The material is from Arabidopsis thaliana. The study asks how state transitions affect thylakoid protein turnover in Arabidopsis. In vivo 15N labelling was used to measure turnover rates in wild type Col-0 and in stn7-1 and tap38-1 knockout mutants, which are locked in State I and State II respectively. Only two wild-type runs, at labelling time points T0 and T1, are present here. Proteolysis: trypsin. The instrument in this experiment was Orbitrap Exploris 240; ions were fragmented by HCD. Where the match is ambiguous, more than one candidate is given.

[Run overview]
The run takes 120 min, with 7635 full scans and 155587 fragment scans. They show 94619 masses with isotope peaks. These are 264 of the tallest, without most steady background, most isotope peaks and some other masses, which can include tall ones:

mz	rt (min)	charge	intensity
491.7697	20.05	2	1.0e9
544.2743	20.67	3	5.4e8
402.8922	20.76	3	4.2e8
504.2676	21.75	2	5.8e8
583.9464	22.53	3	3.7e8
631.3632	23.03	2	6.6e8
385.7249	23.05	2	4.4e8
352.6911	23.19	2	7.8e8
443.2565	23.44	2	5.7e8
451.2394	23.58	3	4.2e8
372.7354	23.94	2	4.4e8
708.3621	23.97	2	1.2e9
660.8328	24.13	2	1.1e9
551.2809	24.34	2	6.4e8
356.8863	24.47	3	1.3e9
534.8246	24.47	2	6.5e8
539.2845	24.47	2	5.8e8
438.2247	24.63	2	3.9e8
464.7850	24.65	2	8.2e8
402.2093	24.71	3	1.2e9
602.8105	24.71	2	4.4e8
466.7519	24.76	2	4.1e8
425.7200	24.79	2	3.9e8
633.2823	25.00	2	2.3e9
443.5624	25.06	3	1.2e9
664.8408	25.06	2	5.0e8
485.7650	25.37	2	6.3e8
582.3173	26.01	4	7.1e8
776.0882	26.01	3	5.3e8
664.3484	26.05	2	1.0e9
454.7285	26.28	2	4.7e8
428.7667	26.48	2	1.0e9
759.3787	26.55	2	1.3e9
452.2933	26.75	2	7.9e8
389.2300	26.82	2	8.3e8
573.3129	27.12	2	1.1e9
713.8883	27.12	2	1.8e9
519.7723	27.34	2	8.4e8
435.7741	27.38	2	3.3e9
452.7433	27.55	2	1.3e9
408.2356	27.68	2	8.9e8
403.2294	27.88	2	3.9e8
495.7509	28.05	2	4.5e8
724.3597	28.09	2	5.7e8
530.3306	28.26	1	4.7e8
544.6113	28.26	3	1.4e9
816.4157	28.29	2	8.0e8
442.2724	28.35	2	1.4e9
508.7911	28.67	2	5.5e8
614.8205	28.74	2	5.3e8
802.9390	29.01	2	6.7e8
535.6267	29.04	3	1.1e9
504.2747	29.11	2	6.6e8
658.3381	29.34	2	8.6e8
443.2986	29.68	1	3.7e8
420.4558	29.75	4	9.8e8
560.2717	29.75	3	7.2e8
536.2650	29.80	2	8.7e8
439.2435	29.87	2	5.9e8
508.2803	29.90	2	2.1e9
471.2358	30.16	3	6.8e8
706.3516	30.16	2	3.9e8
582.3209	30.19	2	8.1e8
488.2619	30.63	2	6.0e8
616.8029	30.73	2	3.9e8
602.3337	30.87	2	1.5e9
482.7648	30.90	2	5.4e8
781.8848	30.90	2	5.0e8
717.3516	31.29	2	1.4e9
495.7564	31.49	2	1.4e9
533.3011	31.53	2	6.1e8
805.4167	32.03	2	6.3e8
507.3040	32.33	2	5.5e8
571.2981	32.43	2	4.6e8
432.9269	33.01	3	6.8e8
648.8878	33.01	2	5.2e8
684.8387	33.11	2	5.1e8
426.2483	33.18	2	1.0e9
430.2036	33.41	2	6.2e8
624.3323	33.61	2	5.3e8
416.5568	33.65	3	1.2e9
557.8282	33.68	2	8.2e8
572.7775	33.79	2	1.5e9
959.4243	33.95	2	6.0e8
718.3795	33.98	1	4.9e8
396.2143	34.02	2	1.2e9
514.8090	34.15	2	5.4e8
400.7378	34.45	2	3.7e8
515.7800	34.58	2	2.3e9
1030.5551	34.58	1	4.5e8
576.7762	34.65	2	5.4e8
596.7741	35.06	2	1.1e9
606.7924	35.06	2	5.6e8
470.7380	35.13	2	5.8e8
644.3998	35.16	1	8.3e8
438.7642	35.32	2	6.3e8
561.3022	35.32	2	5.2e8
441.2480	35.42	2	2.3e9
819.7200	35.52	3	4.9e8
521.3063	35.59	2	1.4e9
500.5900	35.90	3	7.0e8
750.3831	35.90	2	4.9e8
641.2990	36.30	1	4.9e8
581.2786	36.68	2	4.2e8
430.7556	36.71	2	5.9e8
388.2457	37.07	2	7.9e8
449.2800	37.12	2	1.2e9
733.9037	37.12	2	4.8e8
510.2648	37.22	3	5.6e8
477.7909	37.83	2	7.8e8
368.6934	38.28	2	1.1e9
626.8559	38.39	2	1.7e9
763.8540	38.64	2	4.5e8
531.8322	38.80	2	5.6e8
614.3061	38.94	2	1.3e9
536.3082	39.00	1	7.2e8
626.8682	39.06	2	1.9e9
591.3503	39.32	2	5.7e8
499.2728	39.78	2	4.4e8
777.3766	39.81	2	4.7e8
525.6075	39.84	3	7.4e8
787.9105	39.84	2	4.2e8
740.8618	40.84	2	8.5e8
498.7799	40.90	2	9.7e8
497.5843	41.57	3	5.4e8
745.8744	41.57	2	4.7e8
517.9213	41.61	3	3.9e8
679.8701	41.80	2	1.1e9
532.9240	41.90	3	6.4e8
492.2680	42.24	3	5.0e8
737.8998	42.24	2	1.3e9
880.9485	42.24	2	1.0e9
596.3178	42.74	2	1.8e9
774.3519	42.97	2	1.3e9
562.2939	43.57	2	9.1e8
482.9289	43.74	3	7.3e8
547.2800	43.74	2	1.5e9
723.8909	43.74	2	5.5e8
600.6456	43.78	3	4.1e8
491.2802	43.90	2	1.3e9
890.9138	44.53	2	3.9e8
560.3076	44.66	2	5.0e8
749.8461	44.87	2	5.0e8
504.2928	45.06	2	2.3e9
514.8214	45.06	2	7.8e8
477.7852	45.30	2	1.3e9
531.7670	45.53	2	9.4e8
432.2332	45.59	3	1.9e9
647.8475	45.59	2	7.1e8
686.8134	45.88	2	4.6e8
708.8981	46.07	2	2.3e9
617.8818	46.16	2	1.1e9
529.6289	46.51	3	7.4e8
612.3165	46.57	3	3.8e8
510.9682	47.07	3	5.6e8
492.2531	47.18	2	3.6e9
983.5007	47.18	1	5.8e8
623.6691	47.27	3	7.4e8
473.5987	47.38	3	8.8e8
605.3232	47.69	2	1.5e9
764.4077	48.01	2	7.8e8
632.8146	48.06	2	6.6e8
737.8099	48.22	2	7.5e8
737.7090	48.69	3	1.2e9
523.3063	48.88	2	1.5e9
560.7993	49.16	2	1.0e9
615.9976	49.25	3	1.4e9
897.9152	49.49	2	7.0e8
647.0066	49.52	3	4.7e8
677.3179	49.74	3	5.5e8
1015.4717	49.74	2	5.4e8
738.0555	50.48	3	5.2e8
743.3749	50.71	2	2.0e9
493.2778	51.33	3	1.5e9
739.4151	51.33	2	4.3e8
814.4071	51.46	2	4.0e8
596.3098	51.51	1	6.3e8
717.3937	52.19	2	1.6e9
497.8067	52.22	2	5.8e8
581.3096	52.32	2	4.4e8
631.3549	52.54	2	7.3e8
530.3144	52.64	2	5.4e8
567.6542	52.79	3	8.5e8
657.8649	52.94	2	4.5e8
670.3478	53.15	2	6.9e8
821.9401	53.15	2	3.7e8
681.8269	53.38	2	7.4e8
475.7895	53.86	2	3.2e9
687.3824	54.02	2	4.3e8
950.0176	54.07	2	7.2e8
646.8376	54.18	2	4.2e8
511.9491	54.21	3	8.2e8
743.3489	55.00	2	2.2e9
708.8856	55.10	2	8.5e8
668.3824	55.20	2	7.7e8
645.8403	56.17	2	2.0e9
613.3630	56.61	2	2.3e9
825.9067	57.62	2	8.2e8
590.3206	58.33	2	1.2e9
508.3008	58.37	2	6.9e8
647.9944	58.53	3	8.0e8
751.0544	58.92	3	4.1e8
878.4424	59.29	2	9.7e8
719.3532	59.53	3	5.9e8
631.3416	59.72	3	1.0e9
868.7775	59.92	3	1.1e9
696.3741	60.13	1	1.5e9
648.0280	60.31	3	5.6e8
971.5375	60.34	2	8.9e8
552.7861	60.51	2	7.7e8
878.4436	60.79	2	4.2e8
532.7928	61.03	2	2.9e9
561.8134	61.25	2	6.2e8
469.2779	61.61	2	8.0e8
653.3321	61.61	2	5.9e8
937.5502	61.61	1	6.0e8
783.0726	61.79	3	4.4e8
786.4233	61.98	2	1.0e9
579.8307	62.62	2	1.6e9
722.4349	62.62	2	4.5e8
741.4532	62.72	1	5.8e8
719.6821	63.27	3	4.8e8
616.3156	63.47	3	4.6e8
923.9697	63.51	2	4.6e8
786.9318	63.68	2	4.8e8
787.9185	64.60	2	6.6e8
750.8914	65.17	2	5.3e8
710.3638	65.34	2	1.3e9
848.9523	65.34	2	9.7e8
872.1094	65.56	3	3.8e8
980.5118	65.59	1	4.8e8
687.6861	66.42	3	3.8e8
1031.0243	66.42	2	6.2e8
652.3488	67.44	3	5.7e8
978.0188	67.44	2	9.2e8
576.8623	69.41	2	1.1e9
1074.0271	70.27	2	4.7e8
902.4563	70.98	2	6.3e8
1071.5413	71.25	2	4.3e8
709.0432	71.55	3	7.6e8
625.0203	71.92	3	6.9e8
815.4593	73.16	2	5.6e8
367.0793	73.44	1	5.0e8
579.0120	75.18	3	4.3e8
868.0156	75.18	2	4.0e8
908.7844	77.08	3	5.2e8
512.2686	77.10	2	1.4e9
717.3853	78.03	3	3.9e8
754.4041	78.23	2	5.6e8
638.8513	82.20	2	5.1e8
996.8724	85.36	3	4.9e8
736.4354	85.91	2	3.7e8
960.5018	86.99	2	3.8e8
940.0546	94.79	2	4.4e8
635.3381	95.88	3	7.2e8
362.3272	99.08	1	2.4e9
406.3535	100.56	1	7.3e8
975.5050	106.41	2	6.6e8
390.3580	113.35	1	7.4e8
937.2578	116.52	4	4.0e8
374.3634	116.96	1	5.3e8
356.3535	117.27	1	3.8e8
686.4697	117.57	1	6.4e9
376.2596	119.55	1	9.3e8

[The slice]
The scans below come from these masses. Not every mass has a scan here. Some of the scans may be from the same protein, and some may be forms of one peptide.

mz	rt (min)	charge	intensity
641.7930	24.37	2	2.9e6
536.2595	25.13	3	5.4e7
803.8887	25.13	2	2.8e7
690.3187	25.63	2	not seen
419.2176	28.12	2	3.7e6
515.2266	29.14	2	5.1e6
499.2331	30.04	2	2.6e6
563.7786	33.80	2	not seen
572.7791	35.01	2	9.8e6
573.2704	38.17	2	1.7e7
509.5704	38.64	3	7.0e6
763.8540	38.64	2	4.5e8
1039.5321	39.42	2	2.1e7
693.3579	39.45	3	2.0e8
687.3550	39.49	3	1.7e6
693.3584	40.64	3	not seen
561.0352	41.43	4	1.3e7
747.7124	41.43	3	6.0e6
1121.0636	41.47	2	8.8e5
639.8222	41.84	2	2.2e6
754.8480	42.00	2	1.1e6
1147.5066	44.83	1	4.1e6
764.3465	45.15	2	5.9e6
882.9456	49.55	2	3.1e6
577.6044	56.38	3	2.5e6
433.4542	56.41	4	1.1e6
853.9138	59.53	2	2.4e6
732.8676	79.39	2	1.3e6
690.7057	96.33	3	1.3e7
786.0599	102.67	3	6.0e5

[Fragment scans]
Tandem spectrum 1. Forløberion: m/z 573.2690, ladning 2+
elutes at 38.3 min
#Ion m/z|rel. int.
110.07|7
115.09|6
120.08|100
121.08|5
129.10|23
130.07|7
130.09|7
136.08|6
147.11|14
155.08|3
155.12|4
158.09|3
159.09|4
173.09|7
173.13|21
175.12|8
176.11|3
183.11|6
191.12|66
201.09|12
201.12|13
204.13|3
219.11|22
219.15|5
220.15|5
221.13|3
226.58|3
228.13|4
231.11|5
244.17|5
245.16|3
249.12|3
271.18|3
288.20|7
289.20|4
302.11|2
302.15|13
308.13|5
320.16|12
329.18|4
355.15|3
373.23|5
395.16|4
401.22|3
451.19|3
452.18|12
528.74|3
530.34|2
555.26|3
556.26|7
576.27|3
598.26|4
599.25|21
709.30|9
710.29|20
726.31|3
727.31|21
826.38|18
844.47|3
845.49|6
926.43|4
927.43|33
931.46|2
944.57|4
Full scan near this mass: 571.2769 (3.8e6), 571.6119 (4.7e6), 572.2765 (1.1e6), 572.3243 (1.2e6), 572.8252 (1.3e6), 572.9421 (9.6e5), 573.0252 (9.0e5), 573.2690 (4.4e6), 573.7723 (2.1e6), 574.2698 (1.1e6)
Candidate peptides: unknown

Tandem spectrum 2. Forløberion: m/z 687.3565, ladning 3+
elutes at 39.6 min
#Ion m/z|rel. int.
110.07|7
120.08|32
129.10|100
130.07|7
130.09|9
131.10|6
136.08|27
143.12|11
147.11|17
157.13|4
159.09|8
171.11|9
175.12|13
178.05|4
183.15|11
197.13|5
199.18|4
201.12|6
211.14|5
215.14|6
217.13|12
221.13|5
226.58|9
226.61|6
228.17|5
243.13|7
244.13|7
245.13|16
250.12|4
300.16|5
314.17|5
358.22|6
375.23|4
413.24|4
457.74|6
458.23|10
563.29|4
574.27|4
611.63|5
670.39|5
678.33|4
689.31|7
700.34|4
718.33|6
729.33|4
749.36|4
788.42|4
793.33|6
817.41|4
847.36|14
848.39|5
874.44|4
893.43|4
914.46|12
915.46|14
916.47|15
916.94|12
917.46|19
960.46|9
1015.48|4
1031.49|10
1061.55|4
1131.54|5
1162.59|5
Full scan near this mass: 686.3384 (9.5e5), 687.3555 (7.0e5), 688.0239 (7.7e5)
Candidate peptides:
#1 KVPFISEDIALEC[Carbamidomethyl]EGKD[Dehydrated]K | very weak
From: Photosystem I reaction center subunit N, chloroplastic (PSAN, P49107), if the peptide is right
Peaks accounted for: y1-H2O = 129.10 | F immonium = 120.08 | y1 = 147.11 | b8 = 916.47 | y7 = 847.36 | y16^2+ = 916.94 | y9 = 1031.49 | y8 = 960.46 | y1-NH3 = 130.09 | y2 = 244.13 | int PFISED = 689.31 | y6 = 718.33 | int PFI = 358.22 | int ALE = 314.17 | b2-NH3 = 211.14 | int DIA = 300.16 | b2 = 228.17 | y16^3+ = 611.63 | y13-H2O^2+ = 729.33 | int DIAL = 413.24

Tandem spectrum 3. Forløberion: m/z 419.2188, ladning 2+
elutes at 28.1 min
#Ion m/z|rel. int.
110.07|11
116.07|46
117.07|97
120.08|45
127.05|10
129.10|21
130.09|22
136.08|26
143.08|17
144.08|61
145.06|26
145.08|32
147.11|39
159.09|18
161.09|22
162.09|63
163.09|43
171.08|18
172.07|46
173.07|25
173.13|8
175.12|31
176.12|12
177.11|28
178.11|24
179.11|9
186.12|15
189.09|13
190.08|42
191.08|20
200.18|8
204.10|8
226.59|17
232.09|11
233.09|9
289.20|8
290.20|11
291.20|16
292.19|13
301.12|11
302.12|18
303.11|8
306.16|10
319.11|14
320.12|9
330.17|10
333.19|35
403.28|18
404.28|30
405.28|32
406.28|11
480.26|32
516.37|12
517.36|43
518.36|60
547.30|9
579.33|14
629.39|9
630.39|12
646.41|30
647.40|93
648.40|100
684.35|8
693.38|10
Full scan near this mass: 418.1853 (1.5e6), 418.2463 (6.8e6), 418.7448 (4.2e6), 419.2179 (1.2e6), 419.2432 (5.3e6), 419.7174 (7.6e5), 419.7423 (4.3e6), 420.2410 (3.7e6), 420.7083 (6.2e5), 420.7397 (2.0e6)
Candidate peptides:
#1 GSNVFWK | moderate
From: Photosystem I reaction center subunit N, chloroplastic (PSAN, P49107), if the peptide is right
Peaks accounted for: a2 = 117.07 | F immonium = 120.08 | y1 = 147.11 | y2 = 333.19 | y3 = 480.26 | b2 = 145.06 | y1-NH3 = 130.09 | y1-H2O = 129.10 | W immonium = 159.09 | y4 = 579.33 | y5 = 693.38 | b2-H2O = 127.05

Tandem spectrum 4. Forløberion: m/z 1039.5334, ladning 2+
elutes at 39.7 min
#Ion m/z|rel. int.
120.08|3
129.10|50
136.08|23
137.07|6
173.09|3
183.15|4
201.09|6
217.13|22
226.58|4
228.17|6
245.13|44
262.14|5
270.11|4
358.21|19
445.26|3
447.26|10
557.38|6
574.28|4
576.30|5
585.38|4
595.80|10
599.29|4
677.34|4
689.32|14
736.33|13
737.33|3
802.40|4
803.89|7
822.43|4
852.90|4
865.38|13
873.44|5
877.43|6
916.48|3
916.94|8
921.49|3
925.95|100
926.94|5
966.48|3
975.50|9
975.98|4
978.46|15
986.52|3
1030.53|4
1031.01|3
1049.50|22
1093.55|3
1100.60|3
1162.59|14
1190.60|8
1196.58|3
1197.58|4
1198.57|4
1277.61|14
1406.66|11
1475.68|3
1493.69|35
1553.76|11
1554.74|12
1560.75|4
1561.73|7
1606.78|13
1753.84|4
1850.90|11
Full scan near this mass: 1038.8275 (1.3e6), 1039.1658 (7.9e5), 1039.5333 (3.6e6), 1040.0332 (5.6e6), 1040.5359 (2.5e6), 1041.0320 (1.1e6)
Candidate peptides:
#1 KVPFISEDIALEC[Carbamidomethyl]EGKDK | very strong
From: Photosystem I reaction center subunit N, chloroplastic (PSAN, P49107)
Peaks accounted for: y16^2+ = 925.95 | y1-H2O = 129.10 | int PF = 245.13 | y13 = 1493.69 | y9 = 1049.50 | int PF-CO = 217.13 | int PFI = 358.21 | y8 = 978.46 | y11 = 1277.61 | y10 = 1162.59 | int PFISED = 689.32 | y14 = 1606.78 | y6 = 736.33 | y7 = 865.38 | y16 = 1850.90 | y12 = 1406.66 | y4 = 447.26 | y16-H2O^2+ = 916.94 | y14^2+ = 803.89 | y15^2+ = 877.43 | a5 = 557.38 | b2 = 228.17 | y2 = 262.14 | y5 = 576.30 | y15 = 1753.84 | p-H2O^2+ = 1030.53 | b5 = 585.38 | b8 = 916.48 | b17^2+ = 966.48 | b10 = 1100.60 | p-NH3^2+ = 1031.01 | F immonium = 120.08 | y13-H2O = 1475.68

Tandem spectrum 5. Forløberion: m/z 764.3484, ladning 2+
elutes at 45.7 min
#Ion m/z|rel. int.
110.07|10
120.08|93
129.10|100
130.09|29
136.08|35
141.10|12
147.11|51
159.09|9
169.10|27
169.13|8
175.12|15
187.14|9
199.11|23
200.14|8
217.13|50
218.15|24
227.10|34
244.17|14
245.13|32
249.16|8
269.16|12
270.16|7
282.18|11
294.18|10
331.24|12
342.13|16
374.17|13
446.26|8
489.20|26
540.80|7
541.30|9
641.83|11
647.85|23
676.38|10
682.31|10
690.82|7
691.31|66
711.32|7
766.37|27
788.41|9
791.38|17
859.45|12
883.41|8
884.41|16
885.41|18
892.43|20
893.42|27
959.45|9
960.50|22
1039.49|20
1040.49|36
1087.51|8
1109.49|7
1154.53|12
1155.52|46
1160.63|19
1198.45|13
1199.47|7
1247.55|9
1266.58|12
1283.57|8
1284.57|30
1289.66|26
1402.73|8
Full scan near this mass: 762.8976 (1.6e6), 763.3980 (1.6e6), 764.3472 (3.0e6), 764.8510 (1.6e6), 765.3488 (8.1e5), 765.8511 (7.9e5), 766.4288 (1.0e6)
Candidate peptides:
#1 FPEN[Deamidated]FTGC[Carbamidomethyl]QDLAK | very strong
From: Photosystem I reaction center subunit N, chloroplastic (PSAN, P49107)
Peaks accounted for: y1-H2O = 129.10 | F immonium = 120.08 | y1 = 147.11 | a2 = 217.13 | b2 = 245.13 | y1-NH3 = 130.09 | b4 = 489.20 | y2 = 218.15 | y8 = 892.43 | y9 = 1039.49 | y7 = 791.38 | int PEN[Deamidated] = 342.13 | b3 = 374.17 | y10 = 1154.53 | y3 = 331.24 | y12-NH3^2+ = 682.31 | y2-H2O = 200.14 | y4 = 446.26 | y11 = 1283.57 | y12^2+ = 690.82

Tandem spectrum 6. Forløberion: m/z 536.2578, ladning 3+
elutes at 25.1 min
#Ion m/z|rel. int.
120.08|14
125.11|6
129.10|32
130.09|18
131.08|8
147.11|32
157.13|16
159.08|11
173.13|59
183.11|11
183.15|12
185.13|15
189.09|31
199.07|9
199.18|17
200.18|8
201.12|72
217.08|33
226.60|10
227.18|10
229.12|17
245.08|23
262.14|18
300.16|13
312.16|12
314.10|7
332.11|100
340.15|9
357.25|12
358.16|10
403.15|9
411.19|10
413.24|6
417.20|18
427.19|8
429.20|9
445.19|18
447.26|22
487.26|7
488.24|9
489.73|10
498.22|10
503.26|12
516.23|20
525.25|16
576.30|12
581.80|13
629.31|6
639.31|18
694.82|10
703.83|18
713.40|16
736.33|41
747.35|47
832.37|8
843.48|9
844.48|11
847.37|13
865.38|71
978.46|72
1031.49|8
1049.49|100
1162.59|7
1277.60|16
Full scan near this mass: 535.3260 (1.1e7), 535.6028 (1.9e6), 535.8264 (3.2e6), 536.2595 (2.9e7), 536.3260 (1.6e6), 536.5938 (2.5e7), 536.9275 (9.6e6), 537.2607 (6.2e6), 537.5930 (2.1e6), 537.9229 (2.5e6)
Relative to scan 4, the neutral mass is about 471.30 Da lighter. The peaks in common include scan 4's y4, y5, y6, y7, y8, y9, y10 and y11.
Candidate peptides:
#1 ISEDIALEC[Carbamidomethyl]EGKDK | very strong
From: Photosystem I reaction center subunit N, chloroplastic (PSAN, P49107)
Peaks accounted for: int SED = 332.11 | y9 = 1049.49 | y8 = 978.46 | b2 = 201.12 | y7 = 865.38 | a2 = 173.13 | y13^2+ = 747.35 | y6 = 736.33 | int SE = 217.08 | y1-H2O = 129.10 | y1 = 147.11 | int SE-CO = 189.09 | int ED = 245.08 | y4 = 447.26 | b4 = 445.19 | y11^2+ = 639.31 | a4 = 417.20 | y2 = 262.14 | y1-NH3 = 130.09 | y12^2+ = 703.83 | int DI = 229.12 | y11 = 1277.60 | int IA-CO = 157.13 | y9^2+ = 525.25 | int IA = 185.13 | int DIA = 300.16 | y7-H2O = 847.37 | y10^2+ = 581.80 | y5 = 576.30 | b3-H2O = 312.16 | b2-H2O = 183.11 | y8^2+ = 489.73 | y12-H2O^2+ = 694.82 | int EDI = 358.16 | int SE-H2O = 199.07 | int EDIA = 429.20 | int EDI-H2O = 340.15 | b4-H2O = 427.19 | y10 = 1162.59 | int SED-H2O = 314.10 | b6 = 629.31

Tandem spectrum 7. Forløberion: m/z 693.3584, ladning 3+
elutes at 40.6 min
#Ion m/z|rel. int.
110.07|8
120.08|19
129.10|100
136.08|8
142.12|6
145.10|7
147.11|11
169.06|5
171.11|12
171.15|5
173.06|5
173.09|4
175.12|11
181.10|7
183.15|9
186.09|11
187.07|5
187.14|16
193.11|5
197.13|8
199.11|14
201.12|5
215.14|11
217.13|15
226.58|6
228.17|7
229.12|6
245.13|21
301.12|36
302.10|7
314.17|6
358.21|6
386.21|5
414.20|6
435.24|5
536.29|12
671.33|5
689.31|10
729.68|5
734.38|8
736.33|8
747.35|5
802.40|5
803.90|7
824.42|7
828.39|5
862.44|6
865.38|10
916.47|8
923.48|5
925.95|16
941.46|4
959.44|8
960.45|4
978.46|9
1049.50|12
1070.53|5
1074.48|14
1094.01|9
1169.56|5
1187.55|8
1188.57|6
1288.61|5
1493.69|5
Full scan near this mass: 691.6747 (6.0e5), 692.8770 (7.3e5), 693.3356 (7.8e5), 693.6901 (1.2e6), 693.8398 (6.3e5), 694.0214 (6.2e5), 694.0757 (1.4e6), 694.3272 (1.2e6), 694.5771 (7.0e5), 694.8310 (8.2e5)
The same neutral mass as scan 4, in a different charge state. The peaks in common include that scan's b8, y6, y7, y8, y9, y13, y14^2+ and y16^2+.
Candidate peptides:
#1 KVPFISEDIALEC[Carbamidomethyl]EGKDK | very strong
From: Photosystem I reaction center subunit N, chloroplastic (PSAN, P49107)
Peaks accounted for: y1-H2O = 129.10 | F immonium = 120.08 | y16^2+ = 925.95 | y9 = 1049.50 | y1 = 147.11 | y7 = 865.38 | y8 = 978.46 | b8 = 916.47 | y6 = 736.33 | b2 = 228.17 | y14^2+ = 803.90 | y13 = 1493.69 | y13^2+ = 747.35 | y8-H2O = 960.45

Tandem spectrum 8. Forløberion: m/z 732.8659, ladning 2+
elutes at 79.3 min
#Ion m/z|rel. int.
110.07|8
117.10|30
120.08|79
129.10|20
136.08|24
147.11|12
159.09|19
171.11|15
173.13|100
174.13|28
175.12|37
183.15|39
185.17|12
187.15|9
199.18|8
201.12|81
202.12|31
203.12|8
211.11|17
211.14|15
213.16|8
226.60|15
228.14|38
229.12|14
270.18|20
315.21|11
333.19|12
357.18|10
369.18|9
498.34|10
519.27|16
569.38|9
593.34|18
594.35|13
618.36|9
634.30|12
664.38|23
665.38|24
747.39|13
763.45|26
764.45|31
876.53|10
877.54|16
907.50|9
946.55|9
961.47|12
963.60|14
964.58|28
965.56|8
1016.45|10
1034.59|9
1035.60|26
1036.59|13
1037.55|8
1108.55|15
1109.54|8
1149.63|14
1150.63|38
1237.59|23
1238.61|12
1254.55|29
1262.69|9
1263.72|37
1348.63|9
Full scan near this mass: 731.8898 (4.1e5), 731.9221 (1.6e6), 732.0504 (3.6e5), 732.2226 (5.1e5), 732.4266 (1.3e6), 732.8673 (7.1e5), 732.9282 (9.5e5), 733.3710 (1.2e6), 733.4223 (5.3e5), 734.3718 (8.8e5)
Candidate peptides:
#1 VQEFDVLDWWK | very strong
From: Zinc finger BED domain-containing protein DAYSLEEPER (HAT, Q9M2N5)
Peaks accounted for: F immonium = 120.08 | b2 = 228.14 | y9 = 1237.59 | y1-H2O = 129.10 | W immonium = 159.09 | b2-NH3 = 211.11 | y3 = 519.27 | y8 = 1108.55 | y5 = 747.39 | y7 = 961.47 | y1 = 147.11 | y4 = 634.30 | y2 = 333.19 | b3 = 357.18 | y10-NH3 = 1348.63

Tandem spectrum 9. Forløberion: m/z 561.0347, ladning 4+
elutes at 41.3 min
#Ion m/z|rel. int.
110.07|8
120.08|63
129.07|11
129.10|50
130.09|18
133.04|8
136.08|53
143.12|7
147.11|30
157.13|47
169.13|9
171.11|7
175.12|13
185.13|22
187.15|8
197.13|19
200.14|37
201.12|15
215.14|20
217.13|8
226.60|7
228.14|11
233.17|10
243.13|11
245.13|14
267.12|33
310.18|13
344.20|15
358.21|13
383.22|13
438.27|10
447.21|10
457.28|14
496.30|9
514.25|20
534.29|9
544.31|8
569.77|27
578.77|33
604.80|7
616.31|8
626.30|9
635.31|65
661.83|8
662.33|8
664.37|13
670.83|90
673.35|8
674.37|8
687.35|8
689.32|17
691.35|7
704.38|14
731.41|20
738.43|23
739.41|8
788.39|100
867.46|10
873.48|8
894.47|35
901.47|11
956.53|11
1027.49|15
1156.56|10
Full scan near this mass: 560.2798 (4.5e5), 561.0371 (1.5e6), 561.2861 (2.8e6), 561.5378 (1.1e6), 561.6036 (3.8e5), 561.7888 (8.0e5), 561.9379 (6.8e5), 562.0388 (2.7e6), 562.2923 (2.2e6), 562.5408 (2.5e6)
Candidate peptides:
#1 VPFISEDIALEC[Carbamidomethyl]EGKDKYK | very strong
From: Photosystem I reaction center subunit N, chloroplastic (PSAN, P49107)
Peaks accounted for: b7 = 788.39 | y11^2+ = 670.83 | y10^2+ = 635.31 | F immonium = 120.08 | Y immonium = 136.08 | y1-H2O = 129.10 | int IA-CO = 157.13 | y9^2+ = 578.77 | y1 = 147.11 | y9-H2O^2+ = 569.77 | int IA = 185.13 | int LE-CO = 215.14 | y8^2+ = 514.25 | b2 = 197.13 | y1-NH3 = 130.09 | int PFISED = 689.32 | y8 = 1027.49 | int IS = 201.12 | b3 = 344.20 | b4 = 457.28 | int PF = 245.13 | int PFI = 358.21 | y2 = 310.18 | y5-NH3 = 664.37 | b8 = 901.47 | int LE = 243.13 | y7 = 867.46 | y3 = 438.27 | y10-H2O^2+ = 626.30 | a2 = 169.13 | int PF-CO = 217.13 | y11-H2O^2+ isotope = 662.33 | y11-H2O^2+ = 661.83 | a8 = 873.48 | C(cam) immonium = 133.04

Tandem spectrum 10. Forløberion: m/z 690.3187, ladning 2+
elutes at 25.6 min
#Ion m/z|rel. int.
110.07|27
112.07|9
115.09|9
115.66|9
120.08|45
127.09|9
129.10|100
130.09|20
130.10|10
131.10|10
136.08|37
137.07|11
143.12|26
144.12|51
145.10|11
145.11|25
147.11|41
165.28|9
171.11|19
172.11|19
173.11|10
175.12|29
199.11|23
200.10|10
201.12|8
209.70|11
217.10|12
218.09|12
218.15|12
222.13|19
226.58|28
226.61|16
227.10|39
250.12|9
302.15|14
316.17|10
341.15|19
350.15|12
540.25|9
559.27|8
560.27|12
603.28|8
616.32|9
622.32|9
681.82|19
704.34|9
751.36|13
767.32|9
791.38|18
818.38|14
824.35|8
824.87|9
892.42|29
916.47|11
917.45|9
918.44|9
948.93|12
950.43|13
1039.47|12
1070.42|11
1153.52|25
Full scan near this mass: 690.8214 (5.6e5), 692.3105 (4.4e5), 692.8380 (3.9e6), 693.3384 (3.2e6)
Relative to scan 5, the neutral mass is about 148.06 Da lighter. The peaks in common include scan 5's y1, y2, y7 and y8. Shifted by that mass: scan 5's b4 to 341.15 (b3 here).
Candidate peptides:
#1 PENFTGC[Carbamidomethyl]QDLAK | very strong
From: Photosystem I reaction center subunit N, chloroplastic (PSAN, P49107)
Peaks accounted for: y1-H2O = 129.10 | F immonium = 120.08 | y1 = 147.11 | b2 = 227.10 | y8 = 892.42 | y10 = 1153.52 | a2 = 199.11 | y1-NH3 = 130.09 | b3 = 341.15 | y7 = 791.38 | y2 = 218.15 | y2-NH3 = 201.12

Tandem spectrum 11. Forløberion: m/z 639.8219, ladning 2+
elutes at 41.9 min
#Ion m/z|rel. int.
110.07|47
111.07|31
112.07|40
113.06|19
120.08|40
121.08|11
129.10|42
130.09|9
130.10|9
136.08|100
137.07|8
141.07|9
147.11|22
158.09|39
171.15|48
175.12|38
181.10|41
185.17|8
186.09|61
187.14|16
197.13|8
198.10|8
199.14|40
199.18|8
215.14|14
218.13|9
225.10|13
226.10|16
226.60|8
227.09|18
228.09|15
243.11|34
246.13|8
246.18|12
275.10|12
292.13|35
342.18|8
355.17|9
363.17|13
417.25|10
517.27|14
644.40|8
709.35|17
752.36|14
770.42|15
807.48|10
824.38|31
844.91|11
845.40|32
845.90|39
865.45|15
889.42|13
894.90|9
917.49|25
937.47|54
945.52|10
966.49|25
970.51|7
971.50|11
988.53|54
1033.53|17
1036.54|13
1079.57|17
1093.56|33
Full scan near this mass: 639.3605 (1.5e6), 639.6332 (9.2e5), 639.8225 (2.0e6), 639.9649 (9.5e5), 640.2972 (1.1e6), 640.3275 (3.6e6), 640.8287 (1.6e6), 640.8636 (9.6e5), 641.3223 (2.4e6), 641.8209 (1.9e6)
Candidate peptides:
#1 NAGVIDEYLER | very strong
From: Photosystem I reaction center subunit N, chloroplastic (PSAN, P49107)
Peaks accounted for: Y immonium = 136.08 | b2 = 186.09 | y7 = 937.47 | a2 = 158.09 | y1 = 175.12 | b3 = 243.11 | y9 = 1093.56 | y6 = 824.38 | y5 = 709.35 | b3-H2O = 225.10 | y8 = 1036.54 | y3 = 417.25 | b4 = 342.18

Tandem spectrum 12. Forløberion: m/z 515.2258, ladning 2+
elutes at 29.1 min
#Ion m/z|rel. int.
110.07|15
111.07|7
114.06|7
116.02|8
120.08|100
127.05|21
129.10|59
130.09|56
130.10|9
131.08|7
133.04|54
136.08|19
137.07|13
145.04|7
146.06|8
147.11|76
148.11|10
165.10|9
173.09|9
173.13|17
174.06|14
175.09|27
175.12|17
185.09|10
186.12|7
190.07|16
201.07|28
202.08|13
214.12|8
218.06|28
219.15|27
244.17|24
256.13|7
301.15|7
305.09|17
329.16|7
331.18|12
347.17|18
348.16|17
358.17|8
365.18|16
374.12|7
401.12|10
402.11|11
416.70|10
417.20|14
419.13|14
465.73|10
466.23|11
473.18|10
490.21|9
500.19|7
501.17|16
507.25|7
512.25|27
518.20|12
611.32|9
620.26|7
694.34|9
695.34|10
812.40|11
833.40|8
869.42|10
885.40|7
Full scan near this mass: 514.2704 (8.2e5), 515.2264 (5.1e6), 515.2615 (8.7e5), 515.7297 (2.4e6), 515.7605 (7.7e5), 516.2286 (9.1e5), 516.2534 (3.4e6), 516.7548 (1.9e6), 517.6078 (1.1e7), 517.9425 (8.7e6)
Candidate peptides:
#1 C[Carbamidomethyl]GSNVFW[Dioxidation]K | strong
From: Photosystem I reaction center subunit N, chloroplastic (PSAN, P49107)
Peaks accounted for: F immonium = 120.08 | y1 = 147.11 | y1-H2O = 129.10 | y1-NH3 = 130.09 | a1 = 133.04 | b2 = 218.06 | y3 = 512.25 | y2-H2O = 347.17 | b3 = 305.09 | y2-NH3 = 348.16 | b5-NH3 = 501.17 | a2 = 190.07 | y2 = 365.18 | b4 = 419.13 | int SN = 202.08 | b5 = 518.20 | y6 = 812.40 | b4-NH3 = 402.11 | b4-H2O = 401.12 | y7 = 869.42 | y4 = 611.32 | a5 = 490.21 | int GSNV = 358.17 | int NV = 214.12 | b5-H2O = 500.19 | int SNV = 301.15 | int NV-CO = 186.12

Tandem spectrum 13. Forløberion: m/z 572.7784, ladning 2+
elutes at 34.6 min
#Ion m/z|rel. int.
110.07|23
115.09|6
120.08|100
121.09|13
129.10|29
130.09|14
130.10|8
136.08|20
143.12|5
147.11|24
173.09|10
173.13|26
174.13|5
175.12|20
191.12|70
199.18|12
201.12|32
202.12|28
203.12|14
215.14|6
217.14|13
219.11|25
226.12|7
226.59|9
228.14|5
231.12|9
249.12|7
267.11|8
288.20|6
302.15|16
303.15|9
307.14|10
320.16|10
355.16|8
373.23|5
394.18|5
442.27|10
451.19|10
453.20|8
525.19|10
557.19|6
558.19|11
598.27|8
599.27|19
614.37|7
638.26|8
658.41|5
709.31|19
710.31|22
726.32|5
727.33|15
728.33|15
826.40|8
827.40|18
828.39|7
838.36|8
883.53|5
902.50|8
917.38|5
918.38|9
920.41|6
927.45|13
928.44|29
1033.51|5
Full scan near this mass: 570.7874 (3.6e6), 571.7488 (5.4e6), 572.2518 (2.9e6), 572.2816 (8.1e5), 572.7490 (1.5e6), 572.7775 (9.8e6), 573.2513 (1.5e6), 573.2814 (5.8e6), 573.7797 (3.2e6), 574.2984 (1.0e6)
Candidate peptides:
#1 AFTVQFGSC[Carbamidomethyl]K | very strong
From: Photosystem I reaction center subunit N, chloroplastic (PSAN, P49107)
Peaks accounted for: F immonium = 120.08 | a2 = 191.12 | y1-H2O = 129.10 | b2 = 219.11 | y1 = 147.11 | b3-H2O = 302.15 | y1-NH3 = 130.09 | F immonium isotope = 121.09 | y4 = 451.19 | b3 = 320.16 | y2 = 307.14 | y5 = 598.27 | y6 = 726.32 | y3 = 394.18

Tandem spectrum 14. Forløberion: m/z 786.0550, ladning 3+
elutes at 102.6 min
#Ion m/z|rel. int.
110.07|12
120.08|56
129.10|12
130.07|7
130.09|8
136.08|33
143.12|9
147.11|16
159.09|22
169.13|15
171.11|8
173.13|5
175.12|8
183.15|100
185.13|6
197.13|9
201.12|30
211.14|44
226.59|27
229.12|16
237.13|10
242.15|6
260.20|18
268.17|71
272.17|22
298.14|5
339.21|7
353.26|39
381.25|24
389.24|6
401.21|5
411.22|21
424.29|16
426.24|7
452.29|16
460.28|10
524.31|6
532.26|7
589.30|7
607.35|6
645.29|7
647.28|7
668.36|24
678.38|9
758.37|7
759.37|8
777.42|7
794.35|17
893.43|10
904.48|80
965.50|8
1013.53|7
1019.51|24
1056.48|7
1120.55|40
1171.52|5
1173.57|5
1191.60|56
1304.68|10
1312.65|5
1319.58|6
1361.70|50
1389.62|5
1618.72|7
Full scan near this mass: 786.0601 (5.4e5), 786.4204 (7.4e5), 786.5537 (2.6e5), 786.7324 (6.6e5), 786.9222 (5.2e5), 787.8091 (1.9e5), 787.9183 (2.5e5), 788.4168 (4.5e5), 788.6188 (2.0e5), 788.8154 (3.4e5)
Candidate peptides:
#1 DILSIPVSAAAFDYVFDMEPR | very strong
From: Zinc finger BED domain-containing protein DAYSLEEPER (HAT, Q9M2N5)
Peaks accounted for: F immonium = 120.08 | Y immonium = 136.08 | a2 = 201.12 | y2 = 272.17 | b4-H2O = 411.22 | y6 = 794.35 | b2 = 229.12 | y7 = 893.43 | y1 = 175.12 | y4 = 532.26 | y5 = 647.28 | y14 = 1618.72 | int PVSAA = 426.24 | y8 = 1056.48 | b5-H2O = 524.31 | y3 = 401.21 | y11 = 1389.62 | y9 = 1171.52

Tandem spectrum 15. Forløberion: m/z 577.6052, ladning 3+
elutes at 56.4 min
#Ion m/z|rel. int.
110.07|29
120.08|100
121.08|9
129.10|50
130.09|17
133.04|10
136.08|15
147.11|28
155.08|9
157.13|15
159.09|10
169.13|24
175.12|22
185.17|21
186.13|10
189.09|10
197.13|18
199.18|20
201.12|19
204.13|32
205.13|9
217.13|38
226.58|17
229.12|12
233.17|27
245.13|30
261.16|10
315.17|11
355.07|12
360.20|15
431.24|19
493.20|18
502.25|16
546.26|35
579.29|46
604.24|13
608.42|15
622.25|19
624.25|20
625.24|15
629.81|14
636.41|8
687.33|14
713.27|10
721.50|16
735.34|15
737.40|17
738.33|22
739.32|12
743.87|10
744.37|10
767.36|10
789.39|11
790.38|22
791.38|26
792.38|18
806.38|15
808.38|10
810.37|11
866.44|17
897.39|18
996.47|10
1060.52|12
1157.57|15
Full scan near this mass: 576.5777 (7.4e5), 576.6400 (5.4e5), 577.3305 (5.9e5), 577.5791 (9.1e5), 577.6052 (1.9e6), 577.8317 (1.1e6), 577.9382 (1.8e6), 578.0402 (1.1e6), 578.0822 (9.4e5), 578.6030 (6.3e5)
Candidate peptides:
#1 VPFISEDIALEC[Carbamidomethyl]EGK, carrying an aluminium ion in place of three protons (+23.958 Da) at an undetermined site | strong
From: Photosystem I reaction center subunit N, chloroplastic (PSAN, P49107)
Peaks accounted for: F immonium = 120.08 | y1-H2O = 129.10 | y2 = 204.13 | y1 = 147.11 | a2 = 169.13 | y5 = 622.25 | y4 = 493.20 | b2 = 197.13 | y1-NH3 = 130.09 | y7 = 806.38 | y6 = 735.34 | y5-H2O = 604.24 | y3-H2O = 315.17 | b9 = 996.47 | C(cam) immonium = 133.04 | int PFISE[Cation:Al]D = 713.27 | y2-H2O = 186.13

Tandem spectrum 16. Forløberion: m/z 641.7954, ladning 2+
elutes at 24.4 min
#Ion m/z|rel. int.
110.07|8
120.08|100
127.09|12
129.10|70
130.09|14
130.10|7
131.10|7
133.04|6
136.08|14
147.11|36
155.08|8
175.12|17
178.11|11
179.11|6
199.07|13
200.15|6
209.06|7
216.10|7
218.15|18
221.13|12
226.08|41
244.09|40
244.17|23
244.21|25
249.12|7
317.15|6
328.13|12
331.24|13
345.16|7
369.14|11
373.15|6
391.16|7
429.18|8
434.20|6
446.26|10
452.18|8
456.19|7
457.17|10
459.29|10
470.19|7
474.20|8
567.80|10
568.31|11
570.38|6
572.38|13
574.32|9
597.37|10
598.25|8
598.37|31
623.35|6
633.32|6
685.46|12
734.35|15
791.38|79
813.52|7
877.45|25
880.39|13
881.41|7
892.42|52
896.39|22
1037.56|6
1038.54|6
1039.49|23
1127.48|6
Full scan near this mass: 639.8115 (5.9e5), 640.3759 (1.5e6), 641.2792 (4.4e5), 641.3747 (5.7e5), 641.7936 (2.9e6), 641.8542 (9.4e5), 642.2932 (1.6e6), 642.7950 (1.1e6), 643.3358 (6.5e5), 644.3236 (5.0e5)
Against scan 10, the neutral mass is about 97.05 Da lighter. Recurring here: that scan's y1, y2, y7 and y8. Shifted by that mass: scan 10's b3 to 244.09 (b2 here).
Candidate peptides:
#1 ENFTGC[Carbamidomethyl]QDLAK | very strong
From: Photosystem I reaction center subunit N, chloroplastic (PSAN, P49107)
Peaks accounted for: F immonium = 120.08 | y7 = 791.38 | y1-H2O = 129.10 | y8 = 892.42 | b2-H2O = 226.08 | b2 = 244.09 | y1 = 147.11 | y9 = 1039.49 | y2 = 218.15 | y6 = 734.35 | y1-NH3 = 130.09 | y3 = 331.24 | int FT-CO = 221.13 | y4 = 446.26 | y5 = 574.32 | b4-H2O = 474.20 | int FT = 249.12 | a2 = 216.10 | b3 = 391.16 | C(cam) immonium = 133.04 | b3-H2O = 373.15

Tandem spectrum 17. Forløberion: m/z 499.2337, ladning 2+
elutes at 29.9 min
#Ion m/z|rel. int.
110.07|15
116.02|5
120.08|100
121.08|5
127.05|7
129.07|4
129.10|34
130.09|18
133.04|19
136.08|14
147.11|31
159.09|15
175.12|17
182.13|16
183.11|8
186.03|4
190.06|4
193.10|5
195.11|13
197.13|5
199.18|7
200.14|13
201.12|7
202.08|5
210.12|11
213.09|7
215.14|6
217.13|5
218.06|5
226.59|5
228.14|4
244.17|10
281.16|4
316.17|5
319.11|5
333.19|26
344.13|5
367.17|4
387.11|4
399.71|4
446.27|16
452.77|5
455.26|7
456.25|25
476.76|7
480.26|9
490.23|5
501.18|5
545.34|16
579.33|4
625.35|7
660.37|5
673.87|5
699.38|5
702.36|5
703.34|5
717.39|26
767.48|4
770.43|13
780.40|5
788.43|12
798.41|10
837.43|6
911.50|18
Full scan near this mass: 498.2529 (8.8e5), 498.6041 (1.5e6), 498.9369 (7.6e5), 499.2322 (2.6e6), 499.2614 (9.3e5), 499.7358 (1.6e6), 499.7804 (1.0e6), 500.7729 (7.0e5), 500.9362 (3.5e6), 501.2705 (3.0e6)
Compared with scan 12, this peptide measures about 31.98 Da lighter. The peaks in common include scan 12's b2 and y1. Shifted by that mass: that scan's y2 to 333.19, y3 to 480.26, y4 to 579.33, y6 to 780.40, y7 to 837.43.
Candidate peptides:
#1 C[Carbamidomethyl]GSNVFWK | very strong
From: Photosystem I reaction center subunit N, chloroplastic (PSAN, P49107)
Peaks accounted for: F immonium = 120.08 | y1-H2O = 129.10 | y1 = 147.11 | y2 = 333.19 | a1 = 133.04 | y1-NH3 = 130.09 | W immonium = 159.09 | y3 = 480.26 | y7 = 837.43 | p-H2O^2+ = 490.23 | b2 = 218.06 | y6 = 780.40 | y2-NH3 = 316.17 | b5-NH3 = 501.18 | y4 = 579.33 | a2 = 190.06

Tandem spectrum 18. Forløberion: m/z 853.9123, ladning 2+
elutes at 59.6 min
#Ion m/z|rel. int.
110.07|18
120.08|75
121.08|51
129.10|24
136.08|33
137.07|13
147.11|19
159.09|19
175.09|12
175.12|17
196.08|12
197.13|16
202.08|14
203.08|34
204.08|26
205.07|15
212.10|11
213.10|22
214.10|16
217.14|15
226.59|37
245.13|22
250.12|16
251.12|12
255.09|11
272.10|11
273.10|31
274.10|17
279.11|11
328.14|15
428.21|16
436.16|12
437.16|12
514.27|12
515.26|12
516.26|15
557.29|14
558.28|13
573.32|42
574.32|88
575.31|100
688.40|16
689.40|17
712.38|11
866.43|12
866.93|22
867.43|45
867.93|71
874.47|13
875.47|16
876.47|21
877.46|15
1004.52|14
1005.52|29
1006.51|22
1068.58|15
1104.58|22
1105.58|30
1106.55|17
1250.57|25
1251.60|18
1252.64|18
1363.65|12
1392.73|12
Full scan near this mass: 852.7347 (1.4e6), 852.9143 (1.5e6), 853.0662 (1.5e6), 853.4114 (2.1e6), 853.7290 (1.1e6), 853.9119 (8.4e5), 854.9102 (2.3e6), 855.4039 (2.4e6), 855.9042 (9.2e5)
Candidate peptides:
#1 VPFISEDIALEC[Carbamidomethyl]EGK | weak
From: Photosystem I reaction center subunit N, chloroplastic (PSAN, P49107), if the peptide is right
Peaks accounted for: F immonium = 120.08 | y11 = 1250.57 | y1-H2O = 129.10 | y1 = 147.11 | b2 = 197.13 | y12 = 1363.65

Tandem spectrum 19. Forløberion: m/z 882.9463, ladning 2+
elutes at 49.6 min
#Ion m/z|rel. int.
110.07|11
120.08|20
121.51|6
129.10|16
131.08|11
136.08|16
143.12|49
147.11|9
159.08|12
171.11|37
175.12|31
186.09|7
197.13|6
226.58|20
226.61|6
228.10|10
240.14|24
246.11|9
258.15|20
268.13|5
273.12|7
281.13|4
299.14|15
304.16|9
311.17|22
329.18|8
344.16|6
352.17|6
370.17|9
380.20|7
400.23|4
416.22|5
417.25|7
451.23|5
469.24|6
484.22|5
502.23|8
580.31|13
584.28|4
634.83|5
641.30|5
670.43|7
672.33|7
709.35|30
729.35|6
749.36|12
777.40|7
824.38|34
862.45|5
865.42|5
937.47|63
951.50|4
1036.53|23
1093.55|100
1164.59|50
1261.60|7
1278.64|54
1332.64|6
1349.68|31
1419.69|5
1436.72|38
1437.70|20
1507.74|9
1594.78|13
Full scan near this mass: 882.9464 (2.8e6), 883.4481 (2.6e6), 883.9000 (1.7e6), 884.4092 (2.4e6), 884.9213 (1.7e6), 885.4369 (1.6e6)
Compared with scan 11, this peptide measures about 486.25 Da heavier. Recurring here: scan 11's y1, y3, y5, y6, y7, y8 and y9. Shifted by that mass: scan 11's b2 to 672.33 (b8 here), b3 to 729.35 (b9 here).
Candidate peptides:
#1 AVSASANAGVIDEYLER | very strong
From: Photosystem I reaction center subunit N, chloroplastic (PSAN, P49107)
Peaks accounted for: y9 = 1093.55 | y7 = 937.47 | y11 = 1278.64 | y10 = 1164.59 | a2 = 143.12 | y13 = 1436.72 | b2 = 171.11 | y6 = 824.38 | y12 = 1349.68 | y1 = 175.12 | y5 = 709.35 | b3-H2O = 240.14 | y8 = 1036.53 | b4-H2O = 311.17 | b3 = 258.15 | Y immonium = 136.08 | y15 = 1594.78 | y4 = 580.31 | int SA = 159.08 | int SA-CO = 131.08 | int SAS-H2O = 228.10 | y2 = 304.16 | int SAS = 246.11 | y14 = 1507.74 | b4 = 329.18 | b8 = 672.33 | y11-NH3 = 1261.60 | int AN = 186.09 | int SAN = 273.12 | y3 = 417.25 | b6-H2O = 469.24 | y12-NH3 = 1332.64 | int ASAN = 344.16 | b9 = 729.35 | b5 = 416.22 | y13-NH3 = 1419.69 | b7-NH3 = 584.28 | y3-NH3 = 400.23

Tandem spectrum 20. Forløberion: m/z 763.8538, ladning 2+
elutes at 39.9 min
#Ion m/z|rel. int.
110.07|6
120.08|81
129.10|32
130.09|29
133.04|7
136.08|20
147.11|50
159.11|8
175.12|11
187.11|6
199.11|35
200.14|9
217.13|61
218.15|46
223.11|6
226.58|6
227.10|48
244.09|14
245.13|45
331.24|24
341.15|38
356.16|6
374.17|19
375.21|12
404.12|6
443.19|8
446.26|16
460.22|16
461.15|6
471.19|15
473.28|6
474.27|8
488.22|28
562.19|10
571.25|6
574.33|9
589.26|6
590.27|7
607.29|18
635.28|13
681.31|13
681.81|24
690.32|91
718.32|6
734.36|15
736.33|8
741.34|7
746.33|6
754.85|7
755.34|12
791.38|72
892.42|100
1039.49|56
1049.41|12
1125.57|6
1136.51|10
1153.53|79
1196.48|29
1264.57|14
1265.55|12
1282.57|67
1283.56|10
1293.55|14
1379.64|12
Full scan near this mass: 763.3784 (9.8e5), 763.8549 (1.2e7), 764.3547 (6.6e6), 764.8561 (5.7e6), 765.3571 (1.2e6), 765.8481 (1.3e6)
Compared with scan 5, this peptide measures about 0.99 Da lighter. Recurring here: scan 5's b3, y1, y2, y3, y4, y7, y8 and y9. Moved by the same mass, divided by the ion's charge: that scan's b4 to 488.22, y10 to 1153.53, y11 to 1282.57, y12^2+ to 690.32.
Candidate peptides:
#1 FPENFTGC[Carbamidomethyl]QDLAK | very strong
From: Photosystem I reaction center subunit N, chloroplastic (PSAN, P49107)
Peaks accounted for: y8 = 892.42 | y12^2+ = 690.32 | F immonium = 120.08 | y10 = 1153.53 | y7 = 791.38 | y11 = 1282.57 | a2 = 217.13 | y9 = 1039.49 | y1 = 147.11 | int PE = 227.10 | y2 = 218.15 | b2 = 245.13 | int PEN = 341.15 | int PE-CO = 199.11 | y1-H2O = 129.10 | y1-NH3 = 130.09 | b10 = 1196.48 | b4 = 488.22 | y12-NH3^2+ = 681.81 | y3 = 331.24 | b3 = 374.17 | a5 = 607.29 | a4 = 460.22 | y4 = 446.26 | y6 = 734.36 | b4-NH3 = 471.19 | y11-H2O = 1264.57 | int EN = 244.09 | y12-H2O^2+ = 681.31 | b5 = 635.28 | y12 = 1379.64 | p-NH3^2+ = 755.34 | y11-NH3 = 1265.55 | y10-NH3 = 1136.51 | y2-H2O = 200.14 | b6 = 736.33 | C(cam) immonium = 133.04 | p-H2O^2+ = 754.85 | int PENFT = 589.26 | int GC[Carbamidomethyl]QD = 461.15 | b6-H2O = 718.32 | b3-H2O = 356.16 | int C[Carbamidomethyl]QD = 404.12

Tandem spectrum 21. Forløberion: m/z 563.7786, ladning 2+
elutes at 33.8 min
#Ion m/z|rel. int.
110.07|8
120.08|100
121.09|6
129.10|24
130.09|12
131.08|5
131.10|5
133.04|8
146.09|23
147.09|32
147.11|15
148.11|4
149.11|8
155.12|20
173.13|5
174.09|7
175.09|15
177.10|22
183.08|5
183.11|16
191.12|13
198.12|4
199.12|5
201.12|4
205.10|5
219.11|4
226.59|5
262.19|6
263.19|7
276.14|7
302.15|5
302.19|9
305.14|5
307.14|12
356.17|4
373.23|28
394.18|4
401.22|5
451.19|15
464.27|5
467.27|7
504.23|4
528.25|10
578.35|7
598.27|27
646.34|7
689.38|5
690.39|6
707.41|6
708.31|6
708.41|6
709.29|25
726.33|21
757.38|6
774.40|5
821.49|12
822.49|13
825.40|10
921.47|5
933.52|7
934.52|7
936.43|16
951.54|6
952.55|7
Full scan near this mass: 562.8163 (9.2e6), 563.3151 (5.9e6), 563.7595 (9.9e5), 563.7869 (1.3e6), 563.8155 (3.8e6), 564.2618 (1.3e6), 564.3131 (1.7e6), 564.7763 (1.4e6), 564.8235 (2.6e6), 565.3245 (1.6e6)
Against scan 13, the neutral mass is about 18.00 Da lighter. The peaks in common include that scan's b2, y1, y2, y3, y4, y5 and y6.
Candidate peptides:
#1 AFT[Dehydrated]VQFGSC[Carbamidomethyl]K | strong
From: Photosystem I reaction center subunit N, chloroplastic (PSAN, P49107)
Peaks accounted for: F immonium = 120.08 | a4 = 373.23 | y5 = 598.27 | y6-NH3 = 709.29 | y1-H2O = 129.10 | y6 = 726.33 | y1 = 147.11 | y4 = 451.19 | a2 = 191.12 | y1-NH3 = 130.09 | y2 = 307.14 | y7 = 825.40 | y9^2+ = 528.25 | C(cam) immonium = 133.04 | F immonium isotope = 121.09 | b4 = 401.22 | b3 = 302.15 | y3 = 394.18 | b2 = 219.11

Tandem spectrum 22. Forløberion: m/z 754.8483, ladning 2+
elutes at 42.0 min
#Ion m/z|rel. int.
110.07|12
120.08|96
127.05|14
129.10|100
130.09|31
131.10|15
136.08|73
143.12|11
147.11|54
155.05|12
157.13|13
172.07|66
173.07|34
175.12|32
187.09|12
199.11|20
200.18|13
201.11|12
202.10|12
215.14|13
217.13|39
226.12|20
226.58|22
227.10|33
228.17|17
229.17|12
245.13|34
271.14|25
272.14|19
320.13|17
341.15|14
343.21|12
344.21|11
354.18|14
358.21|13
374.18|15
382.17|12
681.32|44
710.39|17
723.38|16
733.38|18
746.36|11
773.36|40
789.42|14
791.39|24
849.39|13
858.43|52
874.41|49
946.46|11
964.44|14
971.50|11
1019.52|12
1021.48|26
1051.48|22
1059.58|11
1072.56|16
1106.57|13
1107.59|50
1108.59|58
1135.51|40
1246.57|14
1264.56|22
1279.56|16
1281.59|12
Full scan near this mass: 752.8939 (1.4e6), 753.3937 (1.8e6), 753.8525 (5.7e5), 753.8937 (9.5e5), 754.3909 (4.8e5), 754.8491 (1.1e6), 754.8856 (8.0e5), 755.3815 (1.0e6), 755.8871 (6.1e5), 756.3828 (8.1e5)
Against scan 20, this peptide measures about 18.01 Da lighter. Recurring here: scan 20's b2, b3 and y1. Shifted by that mass: scan 20's y7 to 773.36, y8 to 874.41, y9 to 1021.48, y10 to 1135.51, y11 to 1264.56.
Candidate peptides:
#1 FPENFTGC[Carbamidomethyl]QD[Dehydrated]LAK | moderate
From: Photosystem I reaction center subunit N, chloroplastic (PSAN, P49107), if the peptide is right
Peaks accounted for: y1-H2O = 129.10 | F immonium = 120.08 | y1 = 147.11 | y8 = 874.41 | y12^2+ = 681.32 | y7 = 773.36 | y10 = 1135.51 | a2 = 217.13 | b2 = 245.13 | y1-NH3 = 130.09 | y9 = 1021.48 | y11 = 1264.56 | b3 = 374.18 | int PEN = 341.15 | y11-H2O = 1246.57

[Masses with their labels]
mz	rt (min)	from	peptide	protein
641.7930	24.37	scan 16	ENFTGC[Carbamidomethyl]QDLAK	PSAN
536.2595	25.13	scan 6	ISEDIALEC[Carbamidomethyl]EGKDK	PSAN
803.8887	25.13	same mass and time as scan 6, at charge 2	ISEDIALEC[Carbamidomethyl]EGKDK	PSAN
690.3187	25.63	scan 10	PENFTGC[Carbamidomethyl]QDLAK	PSAN
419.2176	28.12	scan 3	GSNVFWK (uncertain)	PSAN, if the peptide is right
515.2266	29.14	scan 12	C[Carbamidomethyl]GSNVFW[Dioxidation]K	PSAN
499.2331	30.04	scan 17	C[Carbamidomethyl]GSNVFWK	PSAN
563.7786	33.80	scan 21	AFT[Dehydrated]VQFGSC[Carbamidomethyl]K	PSAN
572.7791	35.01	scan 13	AFTVQFGSC[Carbamidomethyl]K	PSAN
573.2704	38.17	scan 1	not assigned	-
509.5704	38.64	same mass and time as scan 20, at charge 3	FPENFTGC[Carbamidomethyl]QDLAK	PSAN
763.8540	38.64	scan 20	FPENFTGC[Carbamidomethyl]QDLAK	PSAN
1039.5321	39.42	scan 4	KVPFISEDIALEC[Carbamidomethyl]EGKDK	PSAN
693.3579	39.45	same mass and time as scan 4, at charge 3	KVPFISEDIALEC[Carbamidomethyl]EGKDK	PSAN
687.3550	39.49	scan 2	KVPFISEDIALEC[Carbamidomethyl]EGKD[Dehydrated]K (only a guess)	PSAN, if the peptide is right
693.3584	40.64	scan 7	KVPFISEDIALEC[Carbamidomethyl]EGKDK	PSAN
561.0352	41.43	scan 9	VPFISEDIALEC[Carbamidomethyl]EGKDKYK	PSAN
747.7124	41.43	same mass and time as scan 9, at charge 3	VPFISEDIALEC[Carbamidomethyl]EGKDKYK	PSAN
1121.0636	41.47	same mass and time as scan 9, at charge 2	VPFISEDIALEC[Carbamidomethyl]EGKDKYK	PSAN
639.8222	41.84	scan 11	NAGVIDEYLER	PSAN
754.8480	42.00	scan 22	FPENFTGC[Carbamidomethyl]QD[Dehydrated]LAK (uncertain)	PSAN, if the peptide is right
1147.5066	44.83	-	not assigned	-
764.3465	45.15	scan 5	FPEN[Deamidated]FTGC[Carbamidomethyl]QDLAK	PSAN
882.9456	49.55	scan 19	AVSASANAGVIDEYLER	PSAN
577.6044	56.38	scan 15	VPFISEDIALEC[Carbamidomethyl]EGK and an aluminium ion in place of three protons (+23.958 Da), position not fixed by the fragments	PSAN
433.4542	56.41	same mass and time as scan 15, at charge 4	VPFISEDIALEC[Carbamidomethyl]EGK with an aluminium ion in place of three protons (+23.958 Da) (unlocalised)	PSAN
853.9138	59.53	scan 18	VPFISEDIALEC[Carbamidomethyl]EGK (uncertain)	PSAN, if the peptide is right
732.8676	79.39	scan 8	VQEFDVLDWWK	HAT
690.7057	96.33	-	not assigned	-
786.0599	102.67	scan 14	DILSIPVSAAAFDYVFDMEPR	HAT

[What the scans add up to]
- Scans 4, 5, 6, 7, 9, 10, 11, 12, 13, 15, 16, 17, 19, 20 and 21: 11 peptides of Photosystem I reaction center subunit N, chloroplastic (PSAN, P49107). These scans cover residues 79-95, 118-140 and 143-170 of its 171 residues. Scans 2, 3, 18 and 22 may belong here too.
- Scans 8 and 14: 2 peptides of Zinc finger BED domain-containing protein DAYSLEEPER (HAT, Q9M2N5). These scans cover residues 605-615 and 630-650 of its 696 residues.